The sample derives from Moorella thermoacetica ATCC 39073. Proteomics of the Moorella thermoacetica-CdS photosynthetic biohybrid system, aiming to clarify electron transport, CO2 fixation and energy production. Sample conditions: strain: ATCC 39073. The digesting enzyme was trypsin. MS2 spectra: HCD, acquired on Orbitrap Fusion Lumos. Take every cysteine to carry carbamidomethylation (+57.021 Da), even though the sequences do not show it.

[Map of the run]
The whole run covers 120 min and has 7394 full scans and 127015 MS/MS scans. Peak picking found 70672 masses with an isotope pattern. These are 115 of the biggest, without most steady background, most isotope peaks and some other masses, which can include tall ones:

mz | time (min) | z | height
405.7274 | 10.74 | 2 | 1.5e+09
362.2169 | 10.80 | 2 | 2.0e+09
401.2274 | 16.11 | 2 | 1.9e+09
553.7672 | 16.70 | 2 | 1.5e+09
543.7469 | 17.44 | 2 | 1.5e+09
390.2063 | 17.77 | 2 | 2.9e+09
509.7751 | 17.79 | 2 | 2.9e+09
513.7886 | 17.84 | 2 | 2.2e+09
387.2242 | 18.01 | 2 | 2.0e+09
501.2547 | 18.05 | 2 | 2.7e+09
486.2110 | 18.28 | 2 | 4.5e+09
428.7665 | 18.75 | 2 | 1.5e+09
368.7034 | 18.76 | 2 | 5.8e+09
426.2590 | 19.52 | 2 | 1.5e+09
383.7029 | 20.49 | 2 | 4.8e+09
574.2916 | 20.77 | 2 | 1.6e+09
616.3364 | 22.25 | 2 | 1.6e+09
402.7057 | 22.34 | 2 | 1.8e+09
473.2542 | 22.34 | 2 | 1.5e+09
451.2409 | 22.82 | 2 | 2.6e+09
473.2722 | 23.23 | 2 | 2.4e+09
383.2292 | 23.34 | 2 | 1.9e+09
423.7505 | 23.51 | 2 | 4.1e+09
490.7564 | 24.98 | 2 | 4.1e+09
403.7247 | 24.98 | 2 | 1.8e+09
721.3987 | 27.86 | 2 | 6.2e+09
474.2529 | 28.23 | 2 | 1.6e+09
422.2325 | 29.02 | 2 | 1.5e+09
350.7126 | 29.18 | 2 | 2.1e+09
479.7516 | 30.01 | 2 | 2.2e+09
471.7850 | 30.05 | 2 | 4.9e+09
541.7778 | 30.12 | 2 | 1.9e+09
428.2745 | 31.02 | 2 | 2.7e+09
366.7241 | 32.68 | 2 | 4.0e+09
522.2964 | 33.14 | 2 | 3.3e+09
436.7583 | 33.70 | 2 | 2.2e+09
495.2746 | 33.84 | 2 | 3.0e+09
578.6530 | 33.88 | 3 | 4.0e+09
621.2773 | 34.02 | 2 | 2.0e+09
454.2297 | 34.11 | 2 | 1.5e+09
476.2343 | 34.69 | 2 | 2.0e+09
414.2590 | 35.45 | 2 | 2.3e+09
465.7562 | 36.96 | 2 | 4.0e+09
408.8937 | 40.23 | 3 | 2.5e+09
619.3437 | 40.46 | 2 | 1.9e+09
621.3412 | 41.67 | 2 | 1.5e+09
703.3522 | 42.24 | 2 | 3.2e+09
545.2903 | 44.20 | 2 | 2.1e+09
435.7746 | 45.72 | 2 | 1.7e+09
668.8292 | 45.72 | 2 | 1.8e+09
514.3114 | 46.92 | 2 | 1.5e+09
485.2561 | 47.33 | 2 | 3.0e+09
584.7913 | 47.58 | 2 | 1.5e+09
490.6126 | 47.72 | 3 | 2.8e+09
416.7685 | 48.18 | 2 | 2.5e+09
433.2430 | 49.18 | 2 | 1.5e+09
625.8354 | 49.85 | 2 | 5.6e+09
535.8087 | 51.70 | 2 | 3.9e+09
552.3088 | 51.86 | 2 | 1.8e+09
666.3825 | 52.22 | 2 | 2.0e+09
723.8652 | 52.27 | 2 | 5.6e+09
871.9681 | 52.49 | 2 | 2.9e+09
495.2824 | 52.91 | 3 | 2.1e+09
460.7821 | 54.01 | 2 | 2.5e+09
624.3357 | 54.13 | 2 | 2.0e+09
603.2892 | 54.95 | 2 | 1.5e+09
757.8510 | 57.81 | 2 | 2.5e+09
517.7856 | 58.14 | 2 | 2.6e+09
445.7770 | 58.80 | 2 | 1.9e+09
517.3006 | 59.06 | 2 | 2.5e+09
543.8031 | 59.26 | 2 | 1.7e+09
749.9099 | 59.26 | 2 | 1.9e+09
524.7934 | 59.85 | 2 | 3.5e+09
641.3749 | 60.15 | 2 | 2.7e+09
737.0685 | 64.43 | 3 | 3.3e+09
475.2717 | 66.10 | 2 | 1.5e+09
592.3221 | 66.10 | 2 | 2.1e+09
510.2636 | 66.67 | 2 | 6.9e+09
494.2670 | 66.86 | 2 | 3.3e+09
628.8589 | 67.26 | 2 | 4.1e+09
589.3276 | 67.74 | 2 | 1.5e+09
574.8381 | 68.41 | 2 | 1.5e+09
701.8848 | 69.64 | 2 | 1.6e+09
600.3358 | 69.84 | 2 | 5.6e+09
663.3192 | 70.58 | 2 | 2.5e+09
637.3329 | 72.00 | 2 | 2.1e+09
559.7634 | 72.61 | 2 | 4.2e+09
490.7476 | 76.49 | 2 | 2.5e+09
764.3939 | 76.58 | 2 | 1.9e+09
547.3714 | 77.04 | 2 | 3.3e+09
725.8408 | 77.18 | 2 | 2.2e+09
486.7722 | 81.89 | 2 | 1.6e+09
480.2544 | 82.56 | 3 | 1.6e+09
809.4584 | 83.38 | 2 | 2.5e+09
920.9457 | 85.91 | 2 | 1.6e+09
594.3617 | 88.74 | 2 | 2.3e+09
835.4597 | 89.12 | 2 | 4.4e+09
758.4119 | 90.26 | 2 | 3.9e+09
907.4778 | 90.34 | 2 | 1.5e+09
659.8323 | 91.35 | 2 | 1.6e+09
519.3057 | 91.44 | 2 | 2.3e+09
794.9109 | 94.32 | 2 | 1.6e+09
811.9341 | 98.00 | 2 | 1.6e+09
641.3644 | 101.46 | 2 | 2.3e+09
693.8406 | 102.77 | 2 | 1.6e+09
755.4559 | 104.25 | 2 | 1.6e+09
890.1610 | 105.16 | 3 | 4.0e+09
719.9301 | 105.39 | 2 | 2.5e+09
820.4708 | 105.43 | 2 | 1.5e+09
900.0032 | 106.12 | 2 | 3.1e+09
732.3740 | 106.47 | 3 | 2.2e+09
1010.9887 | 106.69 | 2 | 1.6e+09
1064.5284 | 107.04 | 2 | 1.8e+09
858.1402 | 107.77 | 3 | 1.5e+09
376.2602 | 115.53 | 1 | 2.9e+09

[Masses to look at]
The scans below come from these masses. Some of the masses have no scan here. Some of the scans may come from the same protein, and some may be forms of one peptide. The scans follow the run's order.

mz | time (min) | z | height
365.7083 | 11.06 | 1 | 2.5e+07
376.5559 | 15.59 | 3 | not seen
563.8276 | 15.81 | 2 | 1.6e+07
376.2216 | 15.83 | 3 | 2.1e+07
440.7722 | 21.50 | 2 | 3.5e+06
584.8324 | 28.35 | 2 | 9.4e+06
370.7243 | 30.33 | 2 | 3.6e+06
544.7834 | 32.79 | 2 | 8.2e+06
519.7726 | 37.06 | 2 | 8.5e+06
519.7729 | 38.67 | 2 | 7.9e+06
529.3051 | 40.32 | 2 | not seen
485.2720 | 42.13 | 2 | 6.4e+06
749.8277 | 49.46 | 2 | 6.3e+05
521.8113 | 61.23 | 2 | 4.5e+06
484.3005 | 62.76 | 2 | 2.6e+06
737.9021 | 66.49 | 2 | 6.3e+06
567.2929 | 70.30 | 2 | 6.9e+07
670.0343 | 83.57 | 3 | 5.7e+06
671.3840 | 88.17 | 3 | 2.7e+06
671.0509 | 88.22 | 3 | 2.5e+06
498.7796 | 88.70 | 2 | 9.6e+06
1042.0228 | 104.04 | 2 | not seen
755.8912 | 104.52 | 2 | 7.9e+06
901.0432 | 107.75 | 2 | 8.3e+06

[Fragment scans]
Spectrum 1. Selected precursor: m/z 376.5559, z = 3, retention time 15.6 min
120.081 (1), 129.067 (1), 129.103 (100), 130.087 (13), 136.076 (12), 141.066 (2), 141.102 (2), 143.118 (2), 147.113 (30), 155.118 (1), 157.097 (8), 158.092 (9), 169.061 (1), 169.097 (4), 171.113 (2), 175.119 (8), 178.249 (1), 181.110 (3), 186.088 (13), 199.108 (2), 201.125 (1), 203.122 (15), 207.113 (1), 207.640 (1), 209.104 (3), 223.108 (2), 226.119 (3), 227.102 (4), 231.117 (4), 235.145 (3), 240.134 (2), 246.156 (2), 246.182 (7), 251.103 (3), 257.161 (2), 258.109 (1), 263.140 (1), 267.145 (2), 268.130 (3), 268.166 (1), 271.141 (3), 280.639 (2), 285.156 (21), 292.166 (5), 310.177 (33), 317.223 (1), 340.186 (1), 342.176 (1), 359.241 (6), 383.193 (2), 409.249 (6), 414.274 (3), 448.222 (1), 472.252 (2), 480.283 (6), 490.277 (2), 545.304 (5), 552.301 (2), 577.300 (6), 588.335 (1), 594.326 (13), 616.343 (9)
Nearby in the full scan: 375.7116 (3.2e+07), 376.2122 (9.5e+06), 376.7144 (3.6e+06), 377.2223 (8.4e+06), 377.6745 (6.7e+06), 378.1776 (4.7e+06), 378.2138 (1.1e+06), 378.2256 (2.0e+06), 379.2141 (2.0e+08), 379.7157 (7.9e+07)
Call: AKPELSSPAVK at M+1 (65%); QAARLDGAVVK (10%); anything else (25%)
Another sequence also explains some of the peaks.
Ions assigned (best match): y1-18 at 129.103; y1-17 at 130.087; y1 at 147.113; y4^2 at 207.640; y2 at 246.182; y3 at 317.223; y4 at 414.274; y6 at 588.335

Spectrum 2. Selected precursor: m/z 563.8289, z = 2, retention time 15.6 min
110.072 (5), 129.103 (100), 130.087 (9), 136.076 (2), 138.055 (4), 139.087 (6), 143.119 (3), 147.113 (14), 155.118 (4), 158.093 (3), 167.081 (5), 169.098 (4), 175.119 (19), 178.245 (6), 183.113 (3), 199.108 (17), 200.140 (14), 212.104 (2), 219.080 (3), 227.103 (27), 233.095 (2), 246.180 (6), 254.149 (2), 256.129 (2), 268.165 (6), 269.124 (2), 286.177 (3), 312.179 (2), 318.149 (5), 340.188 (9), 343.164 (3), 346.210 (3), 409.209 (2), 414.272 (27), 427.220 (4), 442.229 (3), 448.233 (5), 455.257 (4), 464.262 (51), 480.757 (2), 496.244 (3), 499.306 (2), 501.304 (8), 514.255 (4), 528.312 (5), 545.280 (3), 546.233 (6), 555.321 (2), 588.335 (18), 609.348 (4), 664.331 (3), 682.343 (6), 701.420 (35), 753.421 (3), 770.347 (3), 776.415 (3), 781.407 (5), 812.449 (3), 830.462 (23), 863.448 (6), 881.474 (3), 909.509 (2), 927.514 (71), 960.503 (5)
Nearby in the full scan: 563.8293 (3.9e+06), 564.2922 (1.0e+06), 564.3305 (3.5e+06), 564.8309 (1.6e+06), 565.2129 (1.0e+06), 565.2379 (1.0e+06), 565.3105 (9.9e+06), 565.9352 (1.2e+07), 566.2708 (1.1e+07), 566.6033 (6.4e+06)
Call: AKPELSSPAVK (99%)
Ions assigned: y1-18 at 129.103; y1-17 at 130.087; y1 at 147.113; internal PA at 169.098; b2-17 at 183.113; internal PE-28 at 199.108; b2 at 200.140; internal PE at 227.103; y2 at 246.180; internal SPA at 256.129; internal PAV at 268.165; internal PEL at 340.188; internal SSPA at 343.164; b4-17 at 409.209; y4 at 414.272; internal PELS at 427.220; y9-18^2 at 455.257; y9^2 at 464.262; y5 at 501.304; internal PELSS at 514.255; y10^2 at 528.312; y6 at 588.335; y7 at 701.420; y8-18 at 812.449; y8 at 830.462; b9 at 881.474; y9-18 at 909.509; y9 at 927.514

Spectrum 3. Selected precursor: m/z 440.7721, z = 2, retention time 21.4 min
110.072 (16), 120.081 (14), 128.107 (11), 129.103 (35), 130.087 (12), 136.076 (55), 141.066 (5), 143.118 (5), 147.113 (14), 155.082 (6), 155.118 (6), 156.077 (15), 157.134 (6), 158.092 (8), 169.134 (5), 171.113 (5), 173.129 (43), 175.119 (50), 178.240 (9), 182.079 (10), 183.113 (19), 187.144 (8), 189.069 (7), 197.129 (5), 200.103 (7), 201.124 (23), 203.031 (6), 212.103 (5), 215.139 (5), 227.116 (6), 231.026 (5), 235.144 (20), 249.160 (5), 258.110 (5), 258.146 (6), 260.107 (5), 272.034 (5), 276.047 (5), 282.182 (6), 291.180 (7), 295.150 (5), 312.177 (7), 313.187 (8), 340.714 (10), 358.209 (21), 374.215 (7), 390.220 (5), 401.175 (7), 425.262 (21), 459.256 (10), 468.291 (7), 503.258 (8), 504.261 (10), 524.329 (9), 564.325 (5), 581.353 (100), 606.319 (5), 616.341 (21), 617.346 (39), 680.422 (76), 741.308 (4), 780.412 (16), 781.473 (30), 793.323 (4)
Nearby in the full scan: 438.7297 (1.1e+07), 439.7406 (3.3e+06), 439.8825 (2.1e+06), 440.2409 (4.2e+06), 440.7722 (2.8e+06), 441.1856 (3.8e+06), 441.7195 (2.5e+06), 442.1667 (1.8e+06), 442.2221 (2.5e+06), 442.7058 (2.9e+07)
Call: VTVGVLHR (99%)
Ions assigned: imm H at 110.072; y1-17 at 158.092; a2 at 173.129; y1 at 175.119; b2-18 at 183.113; b2 at 201.124; internal TVG at 258.146; b3-18 at 282.182; y5^2 at 291.180; y2-17 at 295.150; y2 at 312.177; y6^2 at 340.714; y3 at 425.262; y4 at 524.329; y5-17 at 564.325; y5 at 581.353; y6 at 680.422; y7 at 781.473

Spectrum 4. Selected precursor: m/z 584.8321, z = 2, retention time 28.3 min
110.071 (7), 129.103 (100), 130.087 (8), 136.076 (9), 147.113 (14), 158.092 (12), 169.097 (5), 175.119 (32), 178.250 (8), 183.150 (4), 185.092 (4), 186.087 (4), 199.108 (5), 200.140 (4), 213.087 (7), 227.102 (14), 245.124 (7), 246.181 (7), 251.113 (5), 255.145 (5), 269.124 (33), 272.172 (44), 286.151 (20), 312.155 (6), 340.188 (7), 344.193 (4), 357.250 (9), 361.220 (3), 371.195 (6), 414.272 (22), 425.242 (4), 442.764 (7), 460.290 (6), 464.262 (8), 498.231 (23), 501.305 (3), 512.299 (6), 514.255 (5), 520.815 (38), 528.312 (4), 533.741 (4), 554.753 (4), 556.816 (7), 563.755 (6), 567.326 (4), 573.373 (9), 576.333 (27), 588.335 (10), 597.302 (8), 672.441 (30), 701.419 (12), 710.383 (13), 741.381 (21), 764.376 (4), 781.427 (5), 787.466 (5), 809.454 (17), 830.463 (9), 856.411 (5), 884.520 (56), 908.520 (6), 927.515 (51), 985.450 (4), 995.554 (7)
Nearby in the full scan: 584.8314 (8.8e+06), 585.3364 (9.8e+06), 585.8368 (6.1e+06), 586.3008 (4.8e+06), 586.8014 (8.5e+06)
Compared with scan 2, the neutral mass is about 42.01 Da heavier. Shared peaks include that scan's y4, y5, y6, y7, y8, y9, y9^2 and y10^2.
Call: (+42.01)-AKPELSSPAVK (99%)
Ions assigned: y1-18 at 129.103; y1-17 at 130.087; y1 at 147.113; y2 at 246.181; y4 at 414.272; y9^2 at 464.262; y5 at 501.305; y10^2 at 528.312; y6 at 588.335; y7 at 701.419; y8 at 830.463; y9 at 927.515
Another precursor seems to contribute: ERPDVLVVSR (2+), giving y1 at 175.119; b2 at 286.151; y3 at 361.220; y4 at 460.290; b4 at 498.231; y5 at 573.373; b5 at 597.302; y6 at 672.441; b6 at 710.383; y7 at 787.466; b7 at 809.454; y8 at 884.520; b8 at 908.520; b9 at 995.554

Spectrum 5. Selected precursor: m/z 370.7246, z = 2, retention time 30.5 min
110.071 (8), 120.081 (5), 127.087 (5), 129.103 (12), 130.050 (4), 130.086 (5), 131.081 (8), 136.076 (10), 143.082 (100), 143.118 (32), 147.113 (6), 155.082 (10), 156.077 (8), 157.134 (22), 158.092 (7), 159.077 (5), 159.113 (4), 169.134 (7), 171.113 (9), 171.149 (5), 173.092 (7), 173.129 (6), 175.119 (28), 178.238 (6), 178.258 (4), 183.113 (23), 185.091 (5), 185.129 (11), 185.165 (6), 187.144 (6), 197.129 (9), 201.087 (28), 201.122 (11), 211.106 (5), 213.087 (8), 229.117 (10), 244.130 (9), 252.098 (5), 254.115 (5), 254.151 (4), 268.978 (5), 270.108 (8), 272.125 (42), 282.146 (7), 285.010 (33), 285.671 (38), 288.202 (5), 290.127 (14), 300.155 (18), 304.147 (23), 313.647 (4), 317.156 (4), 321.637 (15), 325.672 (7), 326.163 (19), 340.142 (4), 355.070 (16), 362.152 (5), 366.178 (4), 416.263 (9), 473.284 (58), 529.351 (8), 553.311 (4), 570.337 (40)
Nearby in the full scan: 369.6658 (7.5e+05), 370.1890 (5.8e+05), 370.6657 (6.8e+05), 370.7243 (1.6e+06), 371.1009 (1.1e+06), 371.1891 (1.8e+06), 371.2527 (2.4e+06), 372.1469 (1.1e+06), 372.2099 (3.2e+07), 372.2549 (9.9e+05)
Call: GLPGLQR (45%); anything else (55%)
Ions assigned: a2 at 143.118; y1-17 at 158.092; b2 at 171.113; y1 at 175.119; y5^2 at 285.671; y3 at 416.263; y4 at 473.284; y5-17 at 553.311; y5 at 570.337

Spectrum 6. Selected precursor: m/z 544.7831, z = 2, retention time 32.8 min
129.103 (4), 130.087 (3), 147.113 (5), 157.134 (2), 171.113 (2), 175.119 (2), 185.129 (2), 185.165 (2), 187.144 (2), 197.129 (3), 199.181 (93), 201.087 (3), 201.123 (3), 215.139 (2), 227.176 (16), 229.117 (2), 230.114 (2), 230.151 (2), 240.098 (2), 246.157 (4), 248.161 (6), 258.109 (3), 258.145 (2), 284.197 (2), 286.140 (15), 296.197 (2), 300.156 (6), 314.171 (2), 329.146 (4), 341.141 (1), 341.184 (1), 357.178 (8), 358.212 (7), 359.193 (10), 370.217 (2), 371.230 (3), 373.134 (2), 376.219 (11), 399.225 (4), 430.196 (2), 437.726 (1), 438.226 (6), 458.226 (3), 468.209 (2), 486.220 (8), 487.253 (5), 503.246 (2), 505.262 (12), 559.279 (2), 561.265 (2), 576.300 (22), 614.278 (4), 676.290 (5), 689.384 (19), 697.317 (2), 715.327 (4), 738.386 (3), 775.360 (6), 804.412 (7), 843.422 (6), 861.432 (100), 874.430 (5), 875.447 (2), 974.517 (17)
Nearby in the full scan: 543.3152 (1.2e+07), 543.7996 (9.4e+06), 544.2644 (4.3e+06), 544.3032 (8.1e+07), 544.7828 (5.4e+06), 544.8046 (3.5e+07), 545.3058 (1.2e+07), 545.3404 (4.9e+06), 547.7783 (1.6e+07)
Call: LTVVDEADAR (90%)
Ions assigned: y1 at 175.119; a2 at 187.144; b2-18 at 197.129; b2 at 215.139; y2 at 246.157; b3-18 at 296.197; y5 at 561.265; y6 at 676.290; y7 at 775.360; y8 at 874.430
Another precursor seems to contribute: IIGDIAEQTK (2+), giving y1 at 147.113; b2 at 227.176; y2 at 248.161; b3 at 284.197; y3 at 376.219; b4 at 399.225; y4 at 505.262; y5 at 576.300; y6 at 689.384; y7 at 804.412; y8 at 861.432; y9 at 974.517

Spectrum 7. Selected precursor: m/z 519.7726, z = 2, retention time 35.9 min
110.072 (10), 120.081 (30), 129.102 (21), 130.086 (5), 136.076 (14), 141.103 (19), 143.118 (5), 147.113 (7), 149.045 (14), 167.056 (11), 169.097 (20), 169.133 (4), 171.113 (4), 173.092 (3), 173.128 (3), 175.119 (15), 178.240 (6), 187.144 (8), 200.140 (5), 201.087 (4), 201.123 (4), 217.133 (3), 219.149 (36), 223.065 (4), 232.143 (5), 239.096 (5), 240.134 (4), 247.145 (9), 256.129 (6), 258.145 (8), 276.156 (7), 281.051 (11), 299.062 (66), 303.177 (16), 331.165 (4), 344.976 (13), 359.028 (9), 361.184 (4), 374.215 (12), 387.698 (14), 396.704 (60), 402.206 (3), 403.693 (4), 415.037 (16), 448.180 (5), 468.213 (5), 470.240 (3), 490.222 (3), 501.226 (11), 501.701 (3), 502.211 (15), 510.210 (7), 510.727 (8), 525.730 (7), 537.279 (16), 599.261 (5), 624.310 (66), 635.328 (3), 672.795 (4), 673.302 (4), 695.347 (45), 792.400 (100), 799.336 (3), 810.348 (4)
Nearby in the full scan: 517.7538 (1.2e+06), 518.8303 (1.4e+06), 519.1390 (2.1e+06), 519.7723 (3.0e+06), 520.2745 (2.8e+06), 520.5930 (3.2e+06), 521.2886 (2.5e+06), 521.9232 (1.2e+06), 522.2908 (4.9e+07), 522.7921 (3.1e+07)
Call: VFPASYAAGR (99%)
Ions assigned: imm F at 120.081; imm Y at 136.076; internal PA-28 at 141.103; internal PA at 169.097; y1 at 175.119; a2 at 219.149; y2 at 232.143; b2 at 247.145; internal PAS at 256.129; y3 at 303.177; y4 at 374.215; y8-18^2 at 387.698; y8^2 at 396.704; y9^2 at 470.240; y5 at 537.279; y6 at 624.310; y7 at 695.347; y8 at 792.400

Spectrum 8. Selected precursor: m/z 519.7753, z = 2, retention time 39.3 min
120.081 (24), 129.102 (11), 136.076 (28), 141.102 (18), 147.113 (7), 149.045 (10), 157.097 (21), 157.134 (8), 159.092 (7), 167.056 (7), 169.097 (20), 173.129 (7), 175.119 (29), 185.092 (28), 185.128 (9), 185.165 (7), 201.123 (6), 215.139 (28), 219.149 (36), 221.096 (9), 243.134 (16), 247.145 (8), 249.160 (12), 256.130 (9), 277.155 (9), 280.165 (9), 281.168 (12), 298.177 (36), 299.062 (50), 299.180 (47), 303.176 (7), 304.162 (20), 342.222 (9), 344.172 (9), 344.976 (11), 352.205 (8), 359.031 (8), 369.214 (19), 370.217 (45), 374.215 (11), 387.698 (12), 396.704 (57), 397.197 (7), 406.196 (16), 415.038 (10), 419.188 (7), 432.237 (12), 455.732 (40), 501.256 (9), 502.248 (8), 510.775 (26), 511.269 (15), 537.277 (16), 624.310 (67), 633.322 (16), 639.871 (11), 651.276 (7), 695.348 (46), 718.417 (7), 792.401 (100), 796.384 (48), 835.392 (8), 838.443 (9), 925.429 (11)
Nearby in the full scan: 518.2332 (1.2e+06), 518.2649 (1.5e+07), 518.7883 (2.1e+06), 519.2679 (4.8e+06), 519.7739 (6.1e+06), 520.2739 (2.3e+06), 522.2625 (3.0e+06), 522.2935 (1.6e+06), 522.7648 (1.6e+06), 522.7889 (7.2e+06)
The same precursor as scan 7, but 3 min later. Recurring here: that scan's y1, y3, y4, y5, y6, y7, y8 and y8^2.
Call: VFPASYAAGR (90%)
Ions assigned: imm F at 120.081; imm Y at 136.076; y1 at 175.119; a2 at 219.149; b2 at 247.145; internal PAS at 256.130; y3 at 303.176; y4 at 374.215; y8-18^2 at 387.698; y8^2 at 396.704; y5 at 537.277; y6 at 624.310; y7 at 695.348; y8 at 792.401

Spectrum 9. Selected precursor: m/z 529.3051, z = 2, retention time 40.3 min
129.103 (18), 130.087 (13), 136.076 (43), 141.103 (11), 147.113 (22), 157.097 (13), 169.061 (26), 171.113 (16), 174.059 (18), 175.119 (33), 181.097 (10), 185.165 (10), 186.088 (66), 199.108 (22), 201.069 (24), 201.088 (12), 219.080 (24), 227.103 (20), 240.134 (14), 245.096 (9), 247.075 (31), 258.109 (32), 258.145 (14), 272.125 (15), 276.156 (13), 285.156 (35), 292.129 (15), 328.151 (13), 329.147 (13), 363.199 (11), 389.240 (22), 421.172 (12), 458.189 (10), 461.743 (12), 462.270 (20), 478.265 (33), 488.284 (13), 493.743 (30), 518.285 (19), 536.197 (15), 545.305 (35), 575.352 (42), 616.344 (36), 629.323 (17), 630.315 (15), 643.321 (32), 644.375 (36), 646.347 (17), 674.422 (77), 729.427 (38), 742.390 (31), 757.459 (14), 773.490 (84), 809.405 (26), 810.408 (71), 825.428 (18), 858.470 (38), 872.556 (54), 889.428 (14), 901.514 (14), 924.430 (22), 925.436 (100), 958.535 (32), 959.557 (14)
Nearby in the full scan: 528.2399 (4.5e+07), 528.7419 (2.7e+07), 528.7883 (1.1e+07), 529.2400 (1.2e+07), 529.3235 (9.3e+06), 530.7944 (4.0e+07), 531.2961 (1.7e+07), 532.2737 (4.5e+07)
Call: VGGSLVAEAVR (90%)
Ions assigned: a2 at 129.103; b2 at 157.097; y1 at 175.119; y5 at 545.305; y6 at 644.375; y7 at 757.459; y9 at 901.514; y10 at 958.535
Another precursor seems to contribute: MDYQELEK (2+), giving y1 at 147.113; b2 at 247.075; y2 at 276.156; y3 at 389.240; y4 at 518.285; y5 at 646.347; y6 at 809.405; y7 at 924.430

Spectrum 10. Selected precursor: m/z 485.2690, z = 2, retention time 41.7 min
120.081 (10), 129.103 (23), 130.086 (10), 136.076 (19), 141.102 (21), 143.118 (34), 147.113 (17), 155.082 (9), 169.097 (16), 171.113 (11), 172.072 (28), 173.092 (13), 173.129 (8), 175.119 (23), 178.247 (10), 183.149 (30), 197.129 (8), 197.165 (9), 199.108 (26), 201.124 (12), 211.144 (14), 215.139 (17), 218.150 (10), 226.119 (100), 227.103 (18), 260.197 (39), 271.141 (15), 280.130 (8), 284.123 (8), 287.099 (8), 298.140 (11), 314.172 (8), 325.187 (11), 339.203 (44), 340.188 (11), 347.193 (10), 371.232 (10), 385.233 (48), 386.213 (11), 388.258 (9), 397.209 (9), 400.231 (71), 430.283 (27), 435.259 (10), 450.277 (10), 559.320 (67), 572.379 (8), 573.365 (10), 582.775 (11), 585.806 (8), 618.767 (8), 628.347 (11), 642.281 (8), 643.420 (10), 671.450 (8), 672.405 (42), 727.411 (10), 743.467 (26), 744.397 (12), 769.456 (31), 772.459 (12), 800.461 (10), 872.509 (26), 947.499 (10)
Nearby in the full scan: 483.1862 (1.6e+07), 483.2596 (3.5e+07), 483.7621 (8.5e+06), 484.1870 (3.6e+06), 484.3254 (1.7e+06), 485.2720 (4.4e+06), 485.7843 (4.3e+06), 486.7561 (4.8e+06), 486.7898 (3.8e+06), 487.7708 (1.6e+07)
Call: EAPLEAIAR (90%)
Ions assigned: a2 at 173.092; y1 at 175.119; b3-18 at 280.130; b3 at 298.140; internal LEA at 314.172; internal PLE at 340.188; y7^2 at 385.233; y4 at 430.283; y5 at 559.320; y6 at 672.405; y7 at 769.456

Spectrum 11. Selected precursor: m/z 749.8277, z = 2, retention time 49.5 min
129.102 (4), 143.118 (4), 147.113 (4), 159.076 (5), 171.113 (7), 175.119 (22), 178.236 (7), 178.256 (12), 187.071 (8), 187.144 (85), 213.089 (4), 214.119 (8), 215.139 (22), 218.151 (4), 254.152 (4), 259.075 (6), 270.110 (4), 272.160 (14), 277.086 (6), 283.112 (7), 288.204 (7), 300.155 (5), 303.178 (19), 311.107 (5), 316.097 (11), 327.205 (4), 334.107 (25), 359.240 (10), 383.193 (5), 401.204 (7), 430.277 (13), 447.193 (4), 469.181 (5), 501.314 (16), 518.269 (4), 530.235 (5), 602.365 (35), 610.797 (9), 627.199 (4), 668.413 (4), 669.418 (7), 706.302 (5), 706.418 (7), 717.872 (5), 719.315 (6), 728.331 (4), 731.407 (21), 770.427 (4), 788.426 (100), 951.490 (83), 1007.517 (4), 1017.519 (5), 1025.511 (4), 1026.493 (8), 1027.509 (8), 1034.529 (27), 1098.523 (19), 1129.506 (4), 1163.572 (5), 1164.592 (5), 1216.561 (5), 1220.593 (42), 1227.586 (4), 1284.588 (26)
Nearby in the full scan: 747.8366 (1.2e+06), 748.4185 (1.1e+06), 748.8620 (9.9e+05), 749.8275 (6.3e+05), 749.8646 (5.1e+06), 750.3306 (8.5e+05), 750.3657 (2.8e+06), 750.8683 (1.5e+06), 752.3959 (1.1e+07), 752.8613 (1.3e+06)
Call: unidentified
Some peaks fit a peptide that may have been co-isolated: TLGEM(+15.99)YGETAAAIR (2+), giving y1 at 175.119; b2 at 215.139; b3 at 272.160; y2 at 288.204; y3 at 359.240; b4 at 401.204; y4 at 430.277; y5 at 501.314; y6 at 602.365; y7 at 731.407; y8 at 788.426; y9 at 951.490; y10 at 1098.523; y12 at 1284.588

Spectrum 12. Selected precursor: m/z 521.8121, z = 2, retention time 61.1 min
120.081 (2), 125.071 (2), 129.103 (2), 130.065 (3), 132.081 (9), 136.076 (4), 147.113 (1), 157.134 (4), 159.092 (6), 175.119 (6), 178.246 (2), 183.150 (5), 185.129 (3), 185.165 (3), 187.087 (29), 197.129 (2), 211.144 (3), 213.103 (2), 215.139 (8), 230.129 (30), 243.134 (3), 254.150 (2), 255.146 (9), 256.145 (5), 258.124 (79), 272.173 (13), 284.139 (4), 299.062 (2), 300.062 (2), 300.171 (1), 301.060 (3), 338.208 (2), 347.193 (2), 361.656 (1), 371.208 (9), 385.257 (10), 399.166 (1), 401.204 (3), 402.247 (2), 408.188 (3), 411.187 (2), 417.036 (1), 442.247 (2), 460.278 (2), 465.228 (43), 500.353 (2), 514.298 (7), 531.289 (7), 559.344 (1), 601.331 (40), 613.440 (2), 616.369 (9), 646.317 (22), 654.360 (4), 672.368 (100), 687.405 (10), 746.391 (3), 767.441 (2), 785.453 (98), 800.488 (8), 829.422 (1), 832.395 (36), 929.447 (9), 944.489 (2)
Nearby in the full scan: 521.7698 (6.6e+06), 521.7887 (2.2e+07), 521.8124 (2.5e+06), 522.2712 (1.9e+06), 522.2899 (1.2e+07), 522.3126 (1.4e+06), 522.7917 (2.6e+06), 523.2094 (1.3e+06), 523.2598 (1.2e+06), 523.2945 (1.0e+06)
Call: EILAGVLAEK (90%)
Ions assigned: y1-18 at 129.103; y1 at 147.113; a2 at 215.139; b2 at 243.134; y6-17^2 at 300.171; b3-18 at 338.208; y3 at 347.193; y4 at 460.278; y5 at 559.344; y6 at 616.369; y7 at 687.405; y8 at 800.488
Another precursor seems to contribute: AWIASEIPR (2+), giving y1 at 175.119; b2 at 258.124; y2 at 272.173; b3 at 371.208; y3 at 385.257; b4 at 442.247; y4 at 514.298; y5 at 601.331; y6 at 672.368; y7 at 785.453

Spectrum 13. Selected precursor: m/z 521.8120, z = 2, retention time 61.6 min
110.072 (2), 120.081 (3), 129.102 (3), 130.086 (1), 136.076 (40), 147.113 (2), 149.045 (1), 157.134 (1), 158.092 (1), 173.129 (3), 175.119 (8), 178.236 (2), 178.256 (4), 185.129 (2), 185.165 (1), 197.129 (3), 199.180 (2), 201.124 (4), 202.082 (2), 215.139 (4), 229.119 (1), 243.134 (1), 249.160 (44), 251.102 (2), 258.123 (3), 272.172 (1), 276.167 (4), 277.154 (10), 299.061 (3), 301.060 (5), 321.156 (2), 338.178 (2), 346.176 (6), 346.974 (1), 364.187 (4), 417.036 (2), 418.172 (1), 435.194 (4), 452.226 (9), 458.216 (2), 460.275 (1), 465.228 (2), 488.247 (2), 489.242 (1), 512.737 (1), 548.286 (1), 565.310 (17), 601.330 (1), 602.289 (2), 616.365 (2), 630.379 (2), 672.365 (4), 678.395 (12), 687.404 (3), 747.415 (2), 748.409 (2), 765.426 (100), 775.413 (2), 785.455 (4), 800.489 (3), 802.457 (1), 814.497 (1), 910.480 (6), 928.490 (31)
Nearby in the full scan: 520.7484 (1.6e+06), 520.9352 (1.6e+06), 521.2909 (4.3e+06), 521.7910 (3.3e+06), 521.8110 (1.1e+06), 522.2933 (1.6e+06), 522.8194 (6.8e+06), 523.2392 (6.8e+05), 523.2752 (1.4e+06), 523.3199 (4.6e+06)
The same precursor as scan 12. Recurring here: scan 12's b2, y1, y4, y6, y7 and y8.
Call: EILAGVLAEK (90%)
Ions assigned: y1-18 at 129.102; y1-17 at 130.086; y1 at 147.113; a2 at 215.139; b2 at 243.134; y4 at 460.275; y6 at 616.365; y7 at 687.404; y8 at 800.489
Another precursor seems to contribute: IYSLINYR (2+), giving y1 at 175.119; b2 at 277.154; b3 at 364.187; y3 at 452.226; y4 at 565.310; y5 at 678.395; y6 at 765.426; y7 at 928.490

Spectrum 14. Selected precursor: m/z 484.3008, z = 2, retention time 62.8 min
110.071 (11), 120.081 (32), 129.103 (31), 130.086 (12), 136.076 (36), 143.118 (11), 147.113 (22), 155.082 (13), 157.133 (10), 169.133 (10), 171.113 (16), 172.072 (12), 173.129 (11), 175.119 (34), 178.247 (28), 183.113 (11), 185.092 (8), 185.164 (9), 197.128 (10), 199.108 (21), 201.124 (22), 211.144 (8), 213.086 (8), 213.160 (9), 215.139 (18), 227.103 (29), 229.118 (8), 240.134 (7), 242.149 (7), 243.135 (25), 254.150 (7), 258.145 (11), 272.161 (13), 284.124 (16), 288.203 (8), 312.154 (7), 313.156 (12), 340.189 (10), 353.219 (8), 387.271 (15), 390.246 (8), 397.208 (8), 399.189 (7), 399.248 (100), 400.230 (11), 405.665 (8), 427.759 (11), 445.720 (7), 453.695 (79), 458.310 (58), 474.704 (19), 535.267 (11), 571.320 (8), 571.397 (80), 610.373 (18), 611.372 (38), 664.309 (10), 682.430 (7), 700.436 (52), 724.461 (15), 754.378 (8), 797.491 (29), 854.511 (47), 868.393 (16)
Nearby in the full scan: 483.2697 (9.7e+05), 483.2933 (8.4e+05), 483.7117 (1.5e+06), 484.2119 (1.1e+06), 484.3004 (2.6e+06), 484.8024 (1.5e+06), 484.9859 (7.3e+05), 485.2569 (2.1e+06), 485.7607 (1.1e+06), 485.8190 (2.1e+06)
Call: LGPELAVLR (99%)
Ions assigned: a2 at 143.118; b2 at 171.113; y1 at 175.119; internal GPE at 284.124; y2 at 288.203; internal PEL at 340.189; y3 at 387.271; y7-18^2 at 390.246; b4 at 397.208; y7^2 at 399.248; y8^2 at 427.759; y4 at 458.310; y5 at 571.397; y6-18 at 682.430; y6 at 700.436; y7 at 797.491; y8 at 854.511

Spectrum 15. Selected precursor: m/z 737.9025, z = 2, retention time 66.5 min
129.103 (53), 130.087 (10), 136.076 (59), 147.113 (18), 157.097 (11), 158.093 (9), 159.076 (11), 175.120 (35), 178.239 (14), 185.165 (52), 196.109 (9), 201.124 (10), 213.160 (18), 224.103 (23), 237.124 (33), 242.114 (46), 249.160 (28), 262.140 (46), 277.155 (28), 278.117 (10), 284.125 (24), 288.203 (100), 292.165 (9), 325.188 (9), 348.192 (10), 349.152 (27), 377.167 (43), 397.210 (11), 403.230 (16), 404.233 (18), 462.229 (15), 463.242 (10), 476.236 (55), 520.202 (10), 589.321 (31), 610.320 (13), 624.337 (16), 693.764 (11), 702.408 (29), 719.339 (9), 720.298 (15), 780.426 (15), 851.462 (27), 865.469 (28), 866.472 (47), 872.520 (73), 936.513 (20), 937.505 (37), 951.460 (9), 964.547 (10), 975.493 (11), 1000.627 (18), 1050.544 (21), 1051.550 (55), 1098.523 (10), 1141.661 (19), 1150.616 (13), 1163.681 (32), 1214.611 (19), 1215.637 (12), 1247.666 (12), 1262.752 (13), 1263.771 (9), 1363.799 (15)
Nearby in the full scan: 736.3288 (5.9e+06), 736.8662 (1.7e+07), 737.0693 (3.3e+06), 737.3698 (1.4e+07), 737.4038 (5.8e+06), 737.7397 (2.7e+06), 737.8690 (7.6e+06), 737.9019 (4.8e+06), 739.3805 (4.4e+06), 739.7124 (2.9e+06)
Call: GVAPGEIAAVTFTNK (99%)
Ions assigned: a2 at 129.103; y1-17 at 130.087; y1 at 147.113; b2 at 157.097; b4 at 325.188; y5 at 610.320; b7 at 624.337; y7 at 780.426; y8 at 851.462; y9 at 964.547; y11 at 1150.616; y12 at 1247.666
Another precursor seems to contribute: GTTYNAYLIVDDK (2+), giving b2 at 159.076; y2 at 262.140; y3 at 377.167; y4 at 476.236; y5 at 589.321; y6 at 702.408; y7 at 865.469; y9 at 1050.544

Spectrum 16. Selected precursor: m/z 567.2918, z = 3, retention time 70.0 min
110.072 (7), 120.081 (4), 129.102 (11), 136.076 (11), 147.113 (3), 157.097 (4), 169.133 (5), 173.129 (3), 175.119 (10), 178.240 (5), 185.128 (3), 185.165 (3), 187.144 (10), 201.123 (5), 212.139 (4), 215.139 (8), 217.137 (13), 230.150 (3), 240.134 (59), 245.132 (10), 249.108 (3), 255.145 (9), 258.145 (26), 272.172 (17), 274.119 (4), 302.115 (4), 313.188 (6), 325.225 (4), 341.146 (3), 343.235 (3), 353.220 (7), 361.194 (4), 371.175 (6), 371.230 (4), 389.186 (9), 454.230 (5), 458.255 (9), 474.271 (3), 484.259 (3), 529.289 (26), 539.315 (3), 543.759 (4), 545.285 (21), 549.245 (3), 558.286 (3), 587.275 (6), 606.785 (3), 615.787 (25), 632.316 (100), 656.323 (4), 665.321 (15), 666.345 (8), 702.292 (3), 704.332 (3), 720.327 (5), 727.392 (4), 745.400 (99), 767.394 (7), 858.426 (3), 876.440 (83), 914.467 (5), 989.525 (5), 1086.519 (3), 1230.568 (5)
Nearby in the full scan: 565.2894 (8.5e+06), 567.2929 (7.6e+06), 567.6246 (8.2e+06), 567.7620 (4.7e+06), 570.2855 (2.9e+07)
Call: GVTLVGSGDFTHPAWR (99%)
Ions assigned: imm H at 110.072; imm F at 120.081; a2 at 129.102; b2 at 157.097; y1 at 175.119; a3 at 230.150; b3-18 at 240.134; b3 at 258.145; a4 at 343.235; b4-18 at 353.220; b4 at 371.230; y4 at 529.289; y9^2 at 543.759; y10^2 at 587.275; y11-18^2 at 606.785; y11^2 at 615.787; y12-18^2 at 656.323; y12^2 at 665.321; y5 at 666.345; y6 at 767.394; y7 at 914.467; y9 at 1086.519; y11 at 1230.568

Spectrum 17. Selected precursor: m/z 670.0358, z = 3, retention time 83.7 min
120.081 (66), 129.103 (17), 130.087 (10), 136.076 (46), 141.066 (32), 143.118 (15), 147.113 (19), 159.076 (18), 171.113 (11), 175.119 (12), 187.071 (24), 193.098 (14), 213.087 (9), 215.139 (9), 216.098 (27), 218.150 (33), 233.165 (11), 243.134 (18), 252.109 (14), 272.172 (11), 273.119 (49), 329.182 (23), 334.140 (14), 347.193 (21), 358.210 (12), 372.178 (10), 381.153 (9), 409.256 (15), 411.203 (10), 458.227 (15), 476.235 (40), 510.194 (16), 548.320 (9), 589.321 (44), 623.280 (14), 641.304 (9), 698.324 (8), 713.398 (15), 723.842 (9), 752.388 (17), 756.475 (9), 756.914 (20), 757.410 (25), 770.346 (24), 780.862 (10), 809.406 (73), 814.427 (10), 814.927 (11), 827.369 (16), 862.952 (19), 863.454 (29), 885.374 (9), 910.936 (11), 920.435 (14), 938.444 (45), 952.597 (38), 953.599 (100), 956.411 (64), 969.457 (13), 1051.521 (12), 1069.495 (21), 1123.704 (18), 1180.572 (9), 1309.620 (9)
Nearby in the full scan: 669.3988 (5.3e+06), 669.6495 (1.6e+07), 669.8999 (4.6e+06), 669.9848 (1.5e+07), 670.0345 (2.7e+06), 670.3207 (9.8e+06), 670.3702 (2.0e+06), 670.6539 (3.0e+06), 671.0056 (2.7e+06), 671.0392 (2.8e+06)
Call: GLLPDSPEVPADLRPIYR (99%)
Ions assigned: imm Y at 136.076; a2 at 143.118; b2 at 171.113; y1 at 175.119; y6^2 at 409.256; y4 at 548.320; y12^2 at 713.398; y13^2 at 756.914; y13^2+i at 757.410; b8 at 809.406; y14^2 at 814.427; y14^2+i at 814.927; y15^2 at 862.952; y15^2+i at 863.454
Another precursor seems to contribute: ADFINHEEIEGYLEEAK (3+), giving y1 at 147.113; b2 at 187.071; y2 at 218.150; b3 at 334.140; y3 at 347.193; y4 at 476.235; y5 at 589.321; b6 at 698.324; y6 at 752.388; b7 at 827.369; y8 at 938.444; b8 at 956.411; b9 at 1069.495; y10 at 1180.572; y11 at 1309.620

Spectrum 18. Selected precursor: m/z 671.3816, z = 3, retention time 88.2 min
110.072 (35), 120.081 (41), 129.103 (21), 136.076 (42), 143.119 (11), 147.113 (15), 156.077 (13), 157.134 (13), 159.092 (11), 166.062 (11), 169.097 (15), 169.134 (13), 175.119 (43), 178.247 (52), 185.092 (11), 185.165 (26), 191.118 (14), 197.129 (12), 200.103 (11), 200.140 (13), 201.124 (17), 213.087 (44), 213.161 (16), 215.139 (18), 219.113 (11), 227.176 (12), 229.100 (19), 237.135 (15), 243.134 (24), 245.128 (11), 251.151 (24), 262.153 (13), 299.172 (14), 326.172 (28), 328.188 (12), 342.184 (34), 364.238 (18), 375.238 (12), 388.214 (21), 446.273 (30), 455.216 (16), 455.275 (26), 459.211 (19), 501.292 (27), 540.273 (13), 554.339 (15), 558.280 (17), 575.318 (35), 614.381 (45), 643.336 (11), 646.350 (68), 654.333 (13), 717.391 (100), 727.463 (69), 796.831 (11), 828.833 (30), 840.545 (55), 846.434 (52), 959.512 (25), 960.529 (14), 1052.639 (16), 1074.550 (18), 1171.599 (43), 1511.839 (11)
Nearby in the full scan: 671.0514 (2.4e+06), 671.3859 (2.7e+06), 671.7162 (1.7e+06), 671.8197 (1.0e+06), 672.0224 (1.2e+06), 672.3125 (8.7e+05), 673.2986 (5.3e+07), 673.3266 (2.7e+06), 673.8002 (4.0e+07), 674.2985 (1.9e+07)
Call: IHHLILLPDLEAAEALSR at M+1 (99%)
Ions assigned: imm H at 110.072; y1 at 175.119; internal PD-28 at 185.092; internal LS at 201.124; internal PD at 213.087; internal LE-28 at 215.139; internal LI at 227.176; internal LE at 243.134; y2-17 at 245.128; b2 at 251.151; y2 at 262.153; internal LPD at 326.172; b6^2 at 364.238; y3 at 375.238; b3 at 388.214; y4 at 446.273; internal PDLE at 455.216; b4 at 501.292; y5-17 at 558.280; y5 at 575.318; b5 at 614.381; y6 at 646.350; y7 at 717.391; b6 at 727.463; b7 at 840.545; y8 at 846.434; y9 at 959.512; b9 at 1052.639; y10 at 1074.550; y11 at 1171.599

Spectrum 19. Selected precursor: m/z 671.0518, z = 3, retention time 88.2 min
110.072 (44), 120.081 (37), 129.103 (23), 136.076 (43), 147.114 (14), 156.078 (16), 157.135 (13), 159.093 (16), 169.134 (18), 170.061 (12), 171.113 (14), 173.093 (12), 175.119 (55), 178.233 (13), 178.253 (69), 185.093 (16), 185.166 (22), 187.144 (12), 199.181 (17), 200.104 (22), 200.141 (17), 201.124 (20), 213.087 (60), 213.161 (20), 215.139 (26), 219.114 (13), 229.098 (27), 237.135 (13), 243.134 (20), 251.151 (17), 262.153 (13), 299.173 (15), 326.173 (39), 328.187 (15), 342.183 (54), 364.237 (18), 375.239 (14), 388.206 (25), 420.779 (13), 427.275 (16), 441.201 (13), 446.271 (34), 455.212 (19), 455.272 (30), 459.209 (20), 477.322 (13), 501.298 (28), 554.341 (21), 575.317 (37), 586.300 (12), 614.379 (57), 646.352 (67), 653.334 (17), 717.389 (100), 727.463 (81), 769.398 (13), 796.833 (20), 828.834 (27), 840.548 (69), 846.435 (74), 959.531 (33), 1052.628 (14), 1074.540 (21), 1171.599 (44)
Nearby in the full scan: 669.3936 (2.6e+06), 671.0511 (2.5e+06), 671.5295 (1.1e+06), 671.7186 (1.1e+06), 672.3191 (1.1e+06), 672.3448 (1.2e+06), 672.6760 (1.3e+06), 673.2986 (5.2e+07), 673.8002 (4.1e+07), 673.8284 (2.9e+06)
Call: IHHLILLPDLEAAEALSR (99%)
Ions assigned: imm H at 110.072; y1 at 175.119; internal PD-28 at 185.093; internal LS at 201.124; internal PD at 213.087; internal LE-28 at 215.139; internal LE at 243.134; b2 at 251.151; y2 at 262.153; internal LPD at 326.173; b6^2 at 364.237; y3 at 375.239; b3 at 388.206; b7^2 at 420.779; y4 at 446.271; internal PDLE at 455.212; internal HLIL at 477.322; b4 at 501.298; y5 at 575.317; y11^2 at 586.300; b5 at 614.379; y6 at 646.352; y7 at 717.389; b6 at 727.463; b7 at 840.548; y8 at 846.435; y9 at 959.531; b9 at 1052.628; y10 at 1074.540; y11 at 1171.599

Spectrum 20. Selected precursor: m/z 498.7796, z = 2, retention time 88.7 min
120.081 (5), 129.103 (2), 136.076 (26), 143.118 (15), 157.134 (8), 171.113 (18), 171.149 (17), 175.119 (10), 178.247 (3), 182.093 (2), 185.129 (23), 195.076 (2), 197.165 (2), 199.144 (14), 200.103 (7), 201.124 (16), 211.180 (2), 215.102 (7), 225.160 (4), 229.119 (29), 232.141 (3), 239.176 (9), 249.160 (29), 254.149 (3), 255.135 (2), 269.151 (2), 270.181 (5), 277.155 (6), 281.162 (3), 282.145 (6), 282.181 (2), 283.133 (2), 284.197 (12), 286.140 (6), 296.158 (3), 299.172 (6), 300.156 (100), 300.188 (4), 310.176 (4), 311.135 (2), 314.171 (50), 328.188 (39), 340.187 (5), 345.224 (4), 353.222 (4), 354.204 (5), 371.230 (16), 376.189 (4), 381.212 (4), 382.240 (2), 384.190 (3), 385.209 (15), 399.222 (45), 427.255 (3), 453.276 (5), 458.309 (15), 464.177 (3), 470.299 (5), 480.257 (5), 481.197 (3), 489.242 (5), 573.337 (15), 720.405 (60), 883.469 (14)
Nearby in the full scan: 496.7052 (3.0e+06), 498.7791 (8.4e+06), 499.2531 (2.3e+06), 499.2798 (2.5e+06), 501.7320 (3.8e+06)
Call: LYFDLIGR (99%)
Ions assigned: imm F at 120.081; imm Y at 136.076; y1 at 175.119; y2 at 232.141; a2 at 249.160; b2 at 277.155; internal LIG at 284.197; y3 at 345.224; internal FDL at 376.189; internal DLIG at 399.222; y4 at 458.309; y5 at 573.337; y6 at 720.405; y7 at 883.469

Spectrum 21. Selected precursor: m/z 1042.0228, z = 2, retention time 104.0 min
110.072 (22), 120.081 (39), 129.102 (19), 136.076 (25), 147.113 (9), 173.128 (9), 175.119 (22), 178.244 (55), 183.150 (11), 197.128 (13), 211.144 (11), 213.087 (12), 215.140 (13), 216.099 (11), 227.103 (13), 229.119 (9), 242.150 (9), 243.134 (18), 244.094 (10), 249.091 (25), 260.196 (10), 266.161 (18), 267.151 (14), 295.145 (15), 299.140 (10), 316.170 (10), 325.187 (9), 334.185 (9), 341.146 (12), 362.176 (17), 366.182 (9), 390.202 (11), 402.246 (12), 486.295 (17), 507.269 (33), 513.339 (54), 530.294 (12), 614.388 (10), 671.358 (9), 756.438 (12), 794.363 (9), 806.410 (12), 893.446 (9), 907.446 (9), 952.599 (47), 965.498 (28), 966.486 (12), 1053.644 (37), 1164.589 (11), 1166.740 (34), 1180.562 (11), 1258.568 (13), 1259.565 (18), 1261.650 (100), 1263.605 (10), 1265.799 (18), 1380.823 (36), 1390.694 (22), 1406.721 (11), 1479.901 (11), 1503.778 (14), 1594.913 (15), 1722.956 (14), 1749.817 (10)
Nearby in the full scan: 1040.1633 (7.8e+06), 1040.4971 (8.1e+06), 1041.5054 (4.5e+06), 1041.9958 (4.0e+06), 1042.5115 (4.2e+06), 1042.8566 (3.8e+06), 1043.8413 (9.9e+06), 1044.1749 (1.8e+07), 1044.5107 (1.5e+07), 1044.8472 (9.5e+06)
Call: unknown

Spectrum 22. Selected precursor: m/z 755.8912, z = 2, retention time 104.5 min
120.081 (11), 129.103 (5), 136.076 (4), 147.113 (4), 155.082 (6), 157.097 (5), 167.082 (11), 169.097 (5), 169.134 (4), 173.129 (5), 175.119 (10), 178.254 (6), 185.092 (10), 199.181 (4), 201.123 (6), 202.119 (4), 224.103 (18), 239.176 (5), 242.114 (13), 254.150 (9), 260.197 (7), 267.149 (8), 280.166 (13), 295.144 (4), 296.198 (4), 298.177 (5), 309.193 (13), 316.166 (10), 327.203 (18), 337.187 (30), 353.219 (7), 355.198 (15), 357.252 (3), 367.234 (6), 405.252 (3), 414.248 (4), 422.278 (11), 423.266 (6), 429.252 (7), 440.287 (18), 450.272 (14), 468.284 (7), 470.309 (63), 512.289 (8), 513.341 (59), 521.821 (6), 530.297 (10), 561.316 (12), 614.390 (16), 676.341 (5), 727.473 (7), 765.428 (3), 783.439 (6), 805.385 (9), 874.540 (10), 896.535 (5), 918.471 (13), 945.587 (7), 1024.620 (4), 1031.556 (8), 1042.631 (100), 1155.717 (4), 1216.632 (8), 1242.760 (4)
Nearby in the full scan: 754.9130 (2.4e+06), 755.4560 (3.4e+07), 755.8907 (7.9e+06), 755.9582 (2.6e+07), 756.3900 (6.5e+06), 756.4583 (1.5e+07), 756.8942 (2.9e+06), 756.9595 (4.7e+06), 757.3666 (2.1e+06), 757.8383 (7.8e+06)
Call: FFGQLLEDFPAAR (90%)
Ions assigned: imm F at 120.081; y1 at 175.119; a2 at 267.149; b2 at 295.144; y4 at 414.248; y5 at 561.316; y6 at 676.341; y7 at 805.385; y8 at 918.471; y9 at 1031.556; y11 at 1216.632
Another precursor seems to contribute: IGPSLPAFLTPGVLK (2+), giving y1 at 147.113; y2 at 260.197; b4 at 355.198; b5 at 468.284; y5 at 513.341; y6 at 614.390; y7 at 727.473; b8 at 783.439; y8 at 874.540; y10 at 1042.631; y11 at 1155.717

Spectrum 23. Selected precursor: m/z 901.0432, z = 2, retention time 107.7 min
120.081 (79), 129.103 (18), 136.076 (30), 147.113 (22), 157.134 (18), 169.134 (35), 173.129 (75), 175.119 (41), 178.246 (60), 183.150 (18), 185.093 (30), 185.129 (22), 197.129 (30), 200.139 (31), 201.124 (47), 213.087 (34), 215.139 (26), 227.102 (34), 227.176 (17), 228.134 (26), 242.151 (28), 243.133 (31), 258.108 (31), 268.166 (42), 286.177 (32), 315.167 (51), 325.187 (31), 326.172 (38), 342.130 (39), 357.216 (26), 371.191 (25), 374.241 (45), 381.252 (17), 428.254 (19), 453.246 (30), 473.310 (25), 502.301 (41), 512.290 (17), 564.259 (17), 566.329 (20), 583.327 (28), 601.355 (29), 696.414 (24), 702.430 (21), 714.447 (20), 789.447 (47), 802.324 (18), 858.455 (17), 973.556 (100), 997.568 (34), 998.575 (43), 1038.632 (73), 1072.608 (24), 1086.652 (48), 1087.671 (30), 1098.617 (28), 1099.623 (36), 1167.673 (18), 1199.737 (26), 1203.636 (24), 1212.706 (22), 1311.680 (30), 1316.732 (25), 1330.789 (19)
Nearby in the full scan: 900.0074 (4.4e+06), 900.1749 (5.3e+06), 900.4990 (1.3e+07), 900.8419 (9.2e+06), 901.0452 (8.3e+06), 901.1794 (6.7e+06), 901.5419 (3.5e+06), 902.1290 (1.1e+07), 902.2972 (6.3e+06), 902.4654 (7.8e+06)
Call: LATLAMLIALSTVGANLK at M+1 (99%)
Ions assigned: y1-18 at 129.103; y1 at 147.113; a2 at 157.134; b2 at 185.129; internal VGA at 228.134; b3-18 at 268.166; b3 at 286.177; y3-17 at 357.216; y3 at 374.241; b4-18 at 381.252; y4-17 at 428.254; y5 at 502.301; b6-18 at 583.327; b7-18 at 696.414; y8 at 789.447; y11 at 1086.652; y12 at 1199.737; y13 at 1330.789

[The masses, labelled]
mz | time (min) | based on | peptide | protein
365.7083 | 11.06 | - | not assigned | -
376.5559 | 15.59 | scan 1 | AKPELSSPAVK at M+1 (uncertain) | Alpha-ribazole transporter (Q2RM13), if the peptide is right
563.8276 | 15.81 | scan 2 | AKPELSSPAVK | Alpha-ribazole transporter (Q2RM13)
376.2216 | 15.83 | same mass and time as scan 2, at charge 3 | AKPELSSPAVK | Alpha-ribazole transporter (Q2RM13)
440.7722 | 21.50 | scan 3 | VTVGVLHR | DNA 3'-5' helicase (Q2RLV0)
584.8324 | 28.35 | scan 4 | (+42.01)-AKPELSSPAVK | Alpha-ribazole transporter (Q2RM13)
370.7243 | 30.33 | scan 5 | GLPGLQR (only a guess) | DNA 3'-5' helicase (Q2RLV0), if the peptide is right
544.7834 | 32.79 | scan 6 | LTVVDEADAR | DNA 3'-5' helicase (Q2RLV0)
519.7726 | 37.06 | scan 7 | VFPASYAAGR | Alpha-ribazole transporter (Q2RM13)
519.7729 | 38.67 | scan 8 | VFPASYAAGR | Alpha-ribazole transporter (Q2RM13)
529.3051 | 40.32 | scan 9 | VGGSLVAEAVR | DNA 3'-5' helicase (Q2RLV0)
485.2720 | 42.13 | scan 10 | EAPLEAIAR | DNA 3'-5' helicase (Q2RLV0)
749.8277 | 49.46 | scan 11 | not assigned | -
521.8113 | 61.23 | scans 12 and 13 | EILAGVLAEK | DNA 3'-5' helicase (Q2RLV0)
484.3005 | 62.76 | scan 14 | LGPELAVLR | DNA 3'-5' helicase (Q2RLV0)
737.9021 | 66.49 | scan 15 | GVAPGEIAAVTFTNK | DNA 3'-5' helicase (Q2RLV0)
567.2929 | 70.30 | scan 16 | GVTLVGSGDFTHPAWR | DNA 3'-5' helicase (Q2RLV0)
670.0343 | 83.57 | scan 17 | GLLPDSPEVPADLRPIYR | DNA 3'-5' helicase (Q2RLV0)
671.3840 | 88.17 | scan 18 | IHHLILLPDLEAAEALSR at M+1 | DNA 3'-5' helicase (Q2RLV0)
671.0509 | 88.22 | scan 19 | IHHLILLPDLEAAEALSR | DNA 3'-5' helicase (Q2RLV0)
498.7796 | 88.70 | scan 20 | LYFDLIGR | DNA 3'-5' helicase (Q2RLV0)
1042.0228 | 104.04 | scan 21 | not assigned | -
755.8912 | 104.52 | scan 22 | FFGQLLEDFPAAR | DNA 3'-5' helicase (Q2RLV0)
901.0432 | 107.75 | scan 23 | LATLAMLIALSTVGANLK at M+1 | Alpha-ribazole transporter (Q2RM13)

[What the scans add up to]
- Scans 2, 4, 7, 8 and 23: 3 peptides of Alpha-ribazole transporter (Moth_0191, Q2RM13). These scans cover residues 2-12, 21-38 and 169-178 of its 184 residues. Scan 1 may belong here too.
- Scans 3, 6, 9, 10, 12, 13, 14, 15, 16, 17, 18, 19, 20 and 22: 12 peptides of DNA 3'-5' helicase (Moth_0254, Q2RLV0). These scans cover residues 34-49, 136-153, 331-338, 383-419, 577-591, 654-673, 694-711 and 801-813 of its 1232 residues. Scan 5 may belong here too.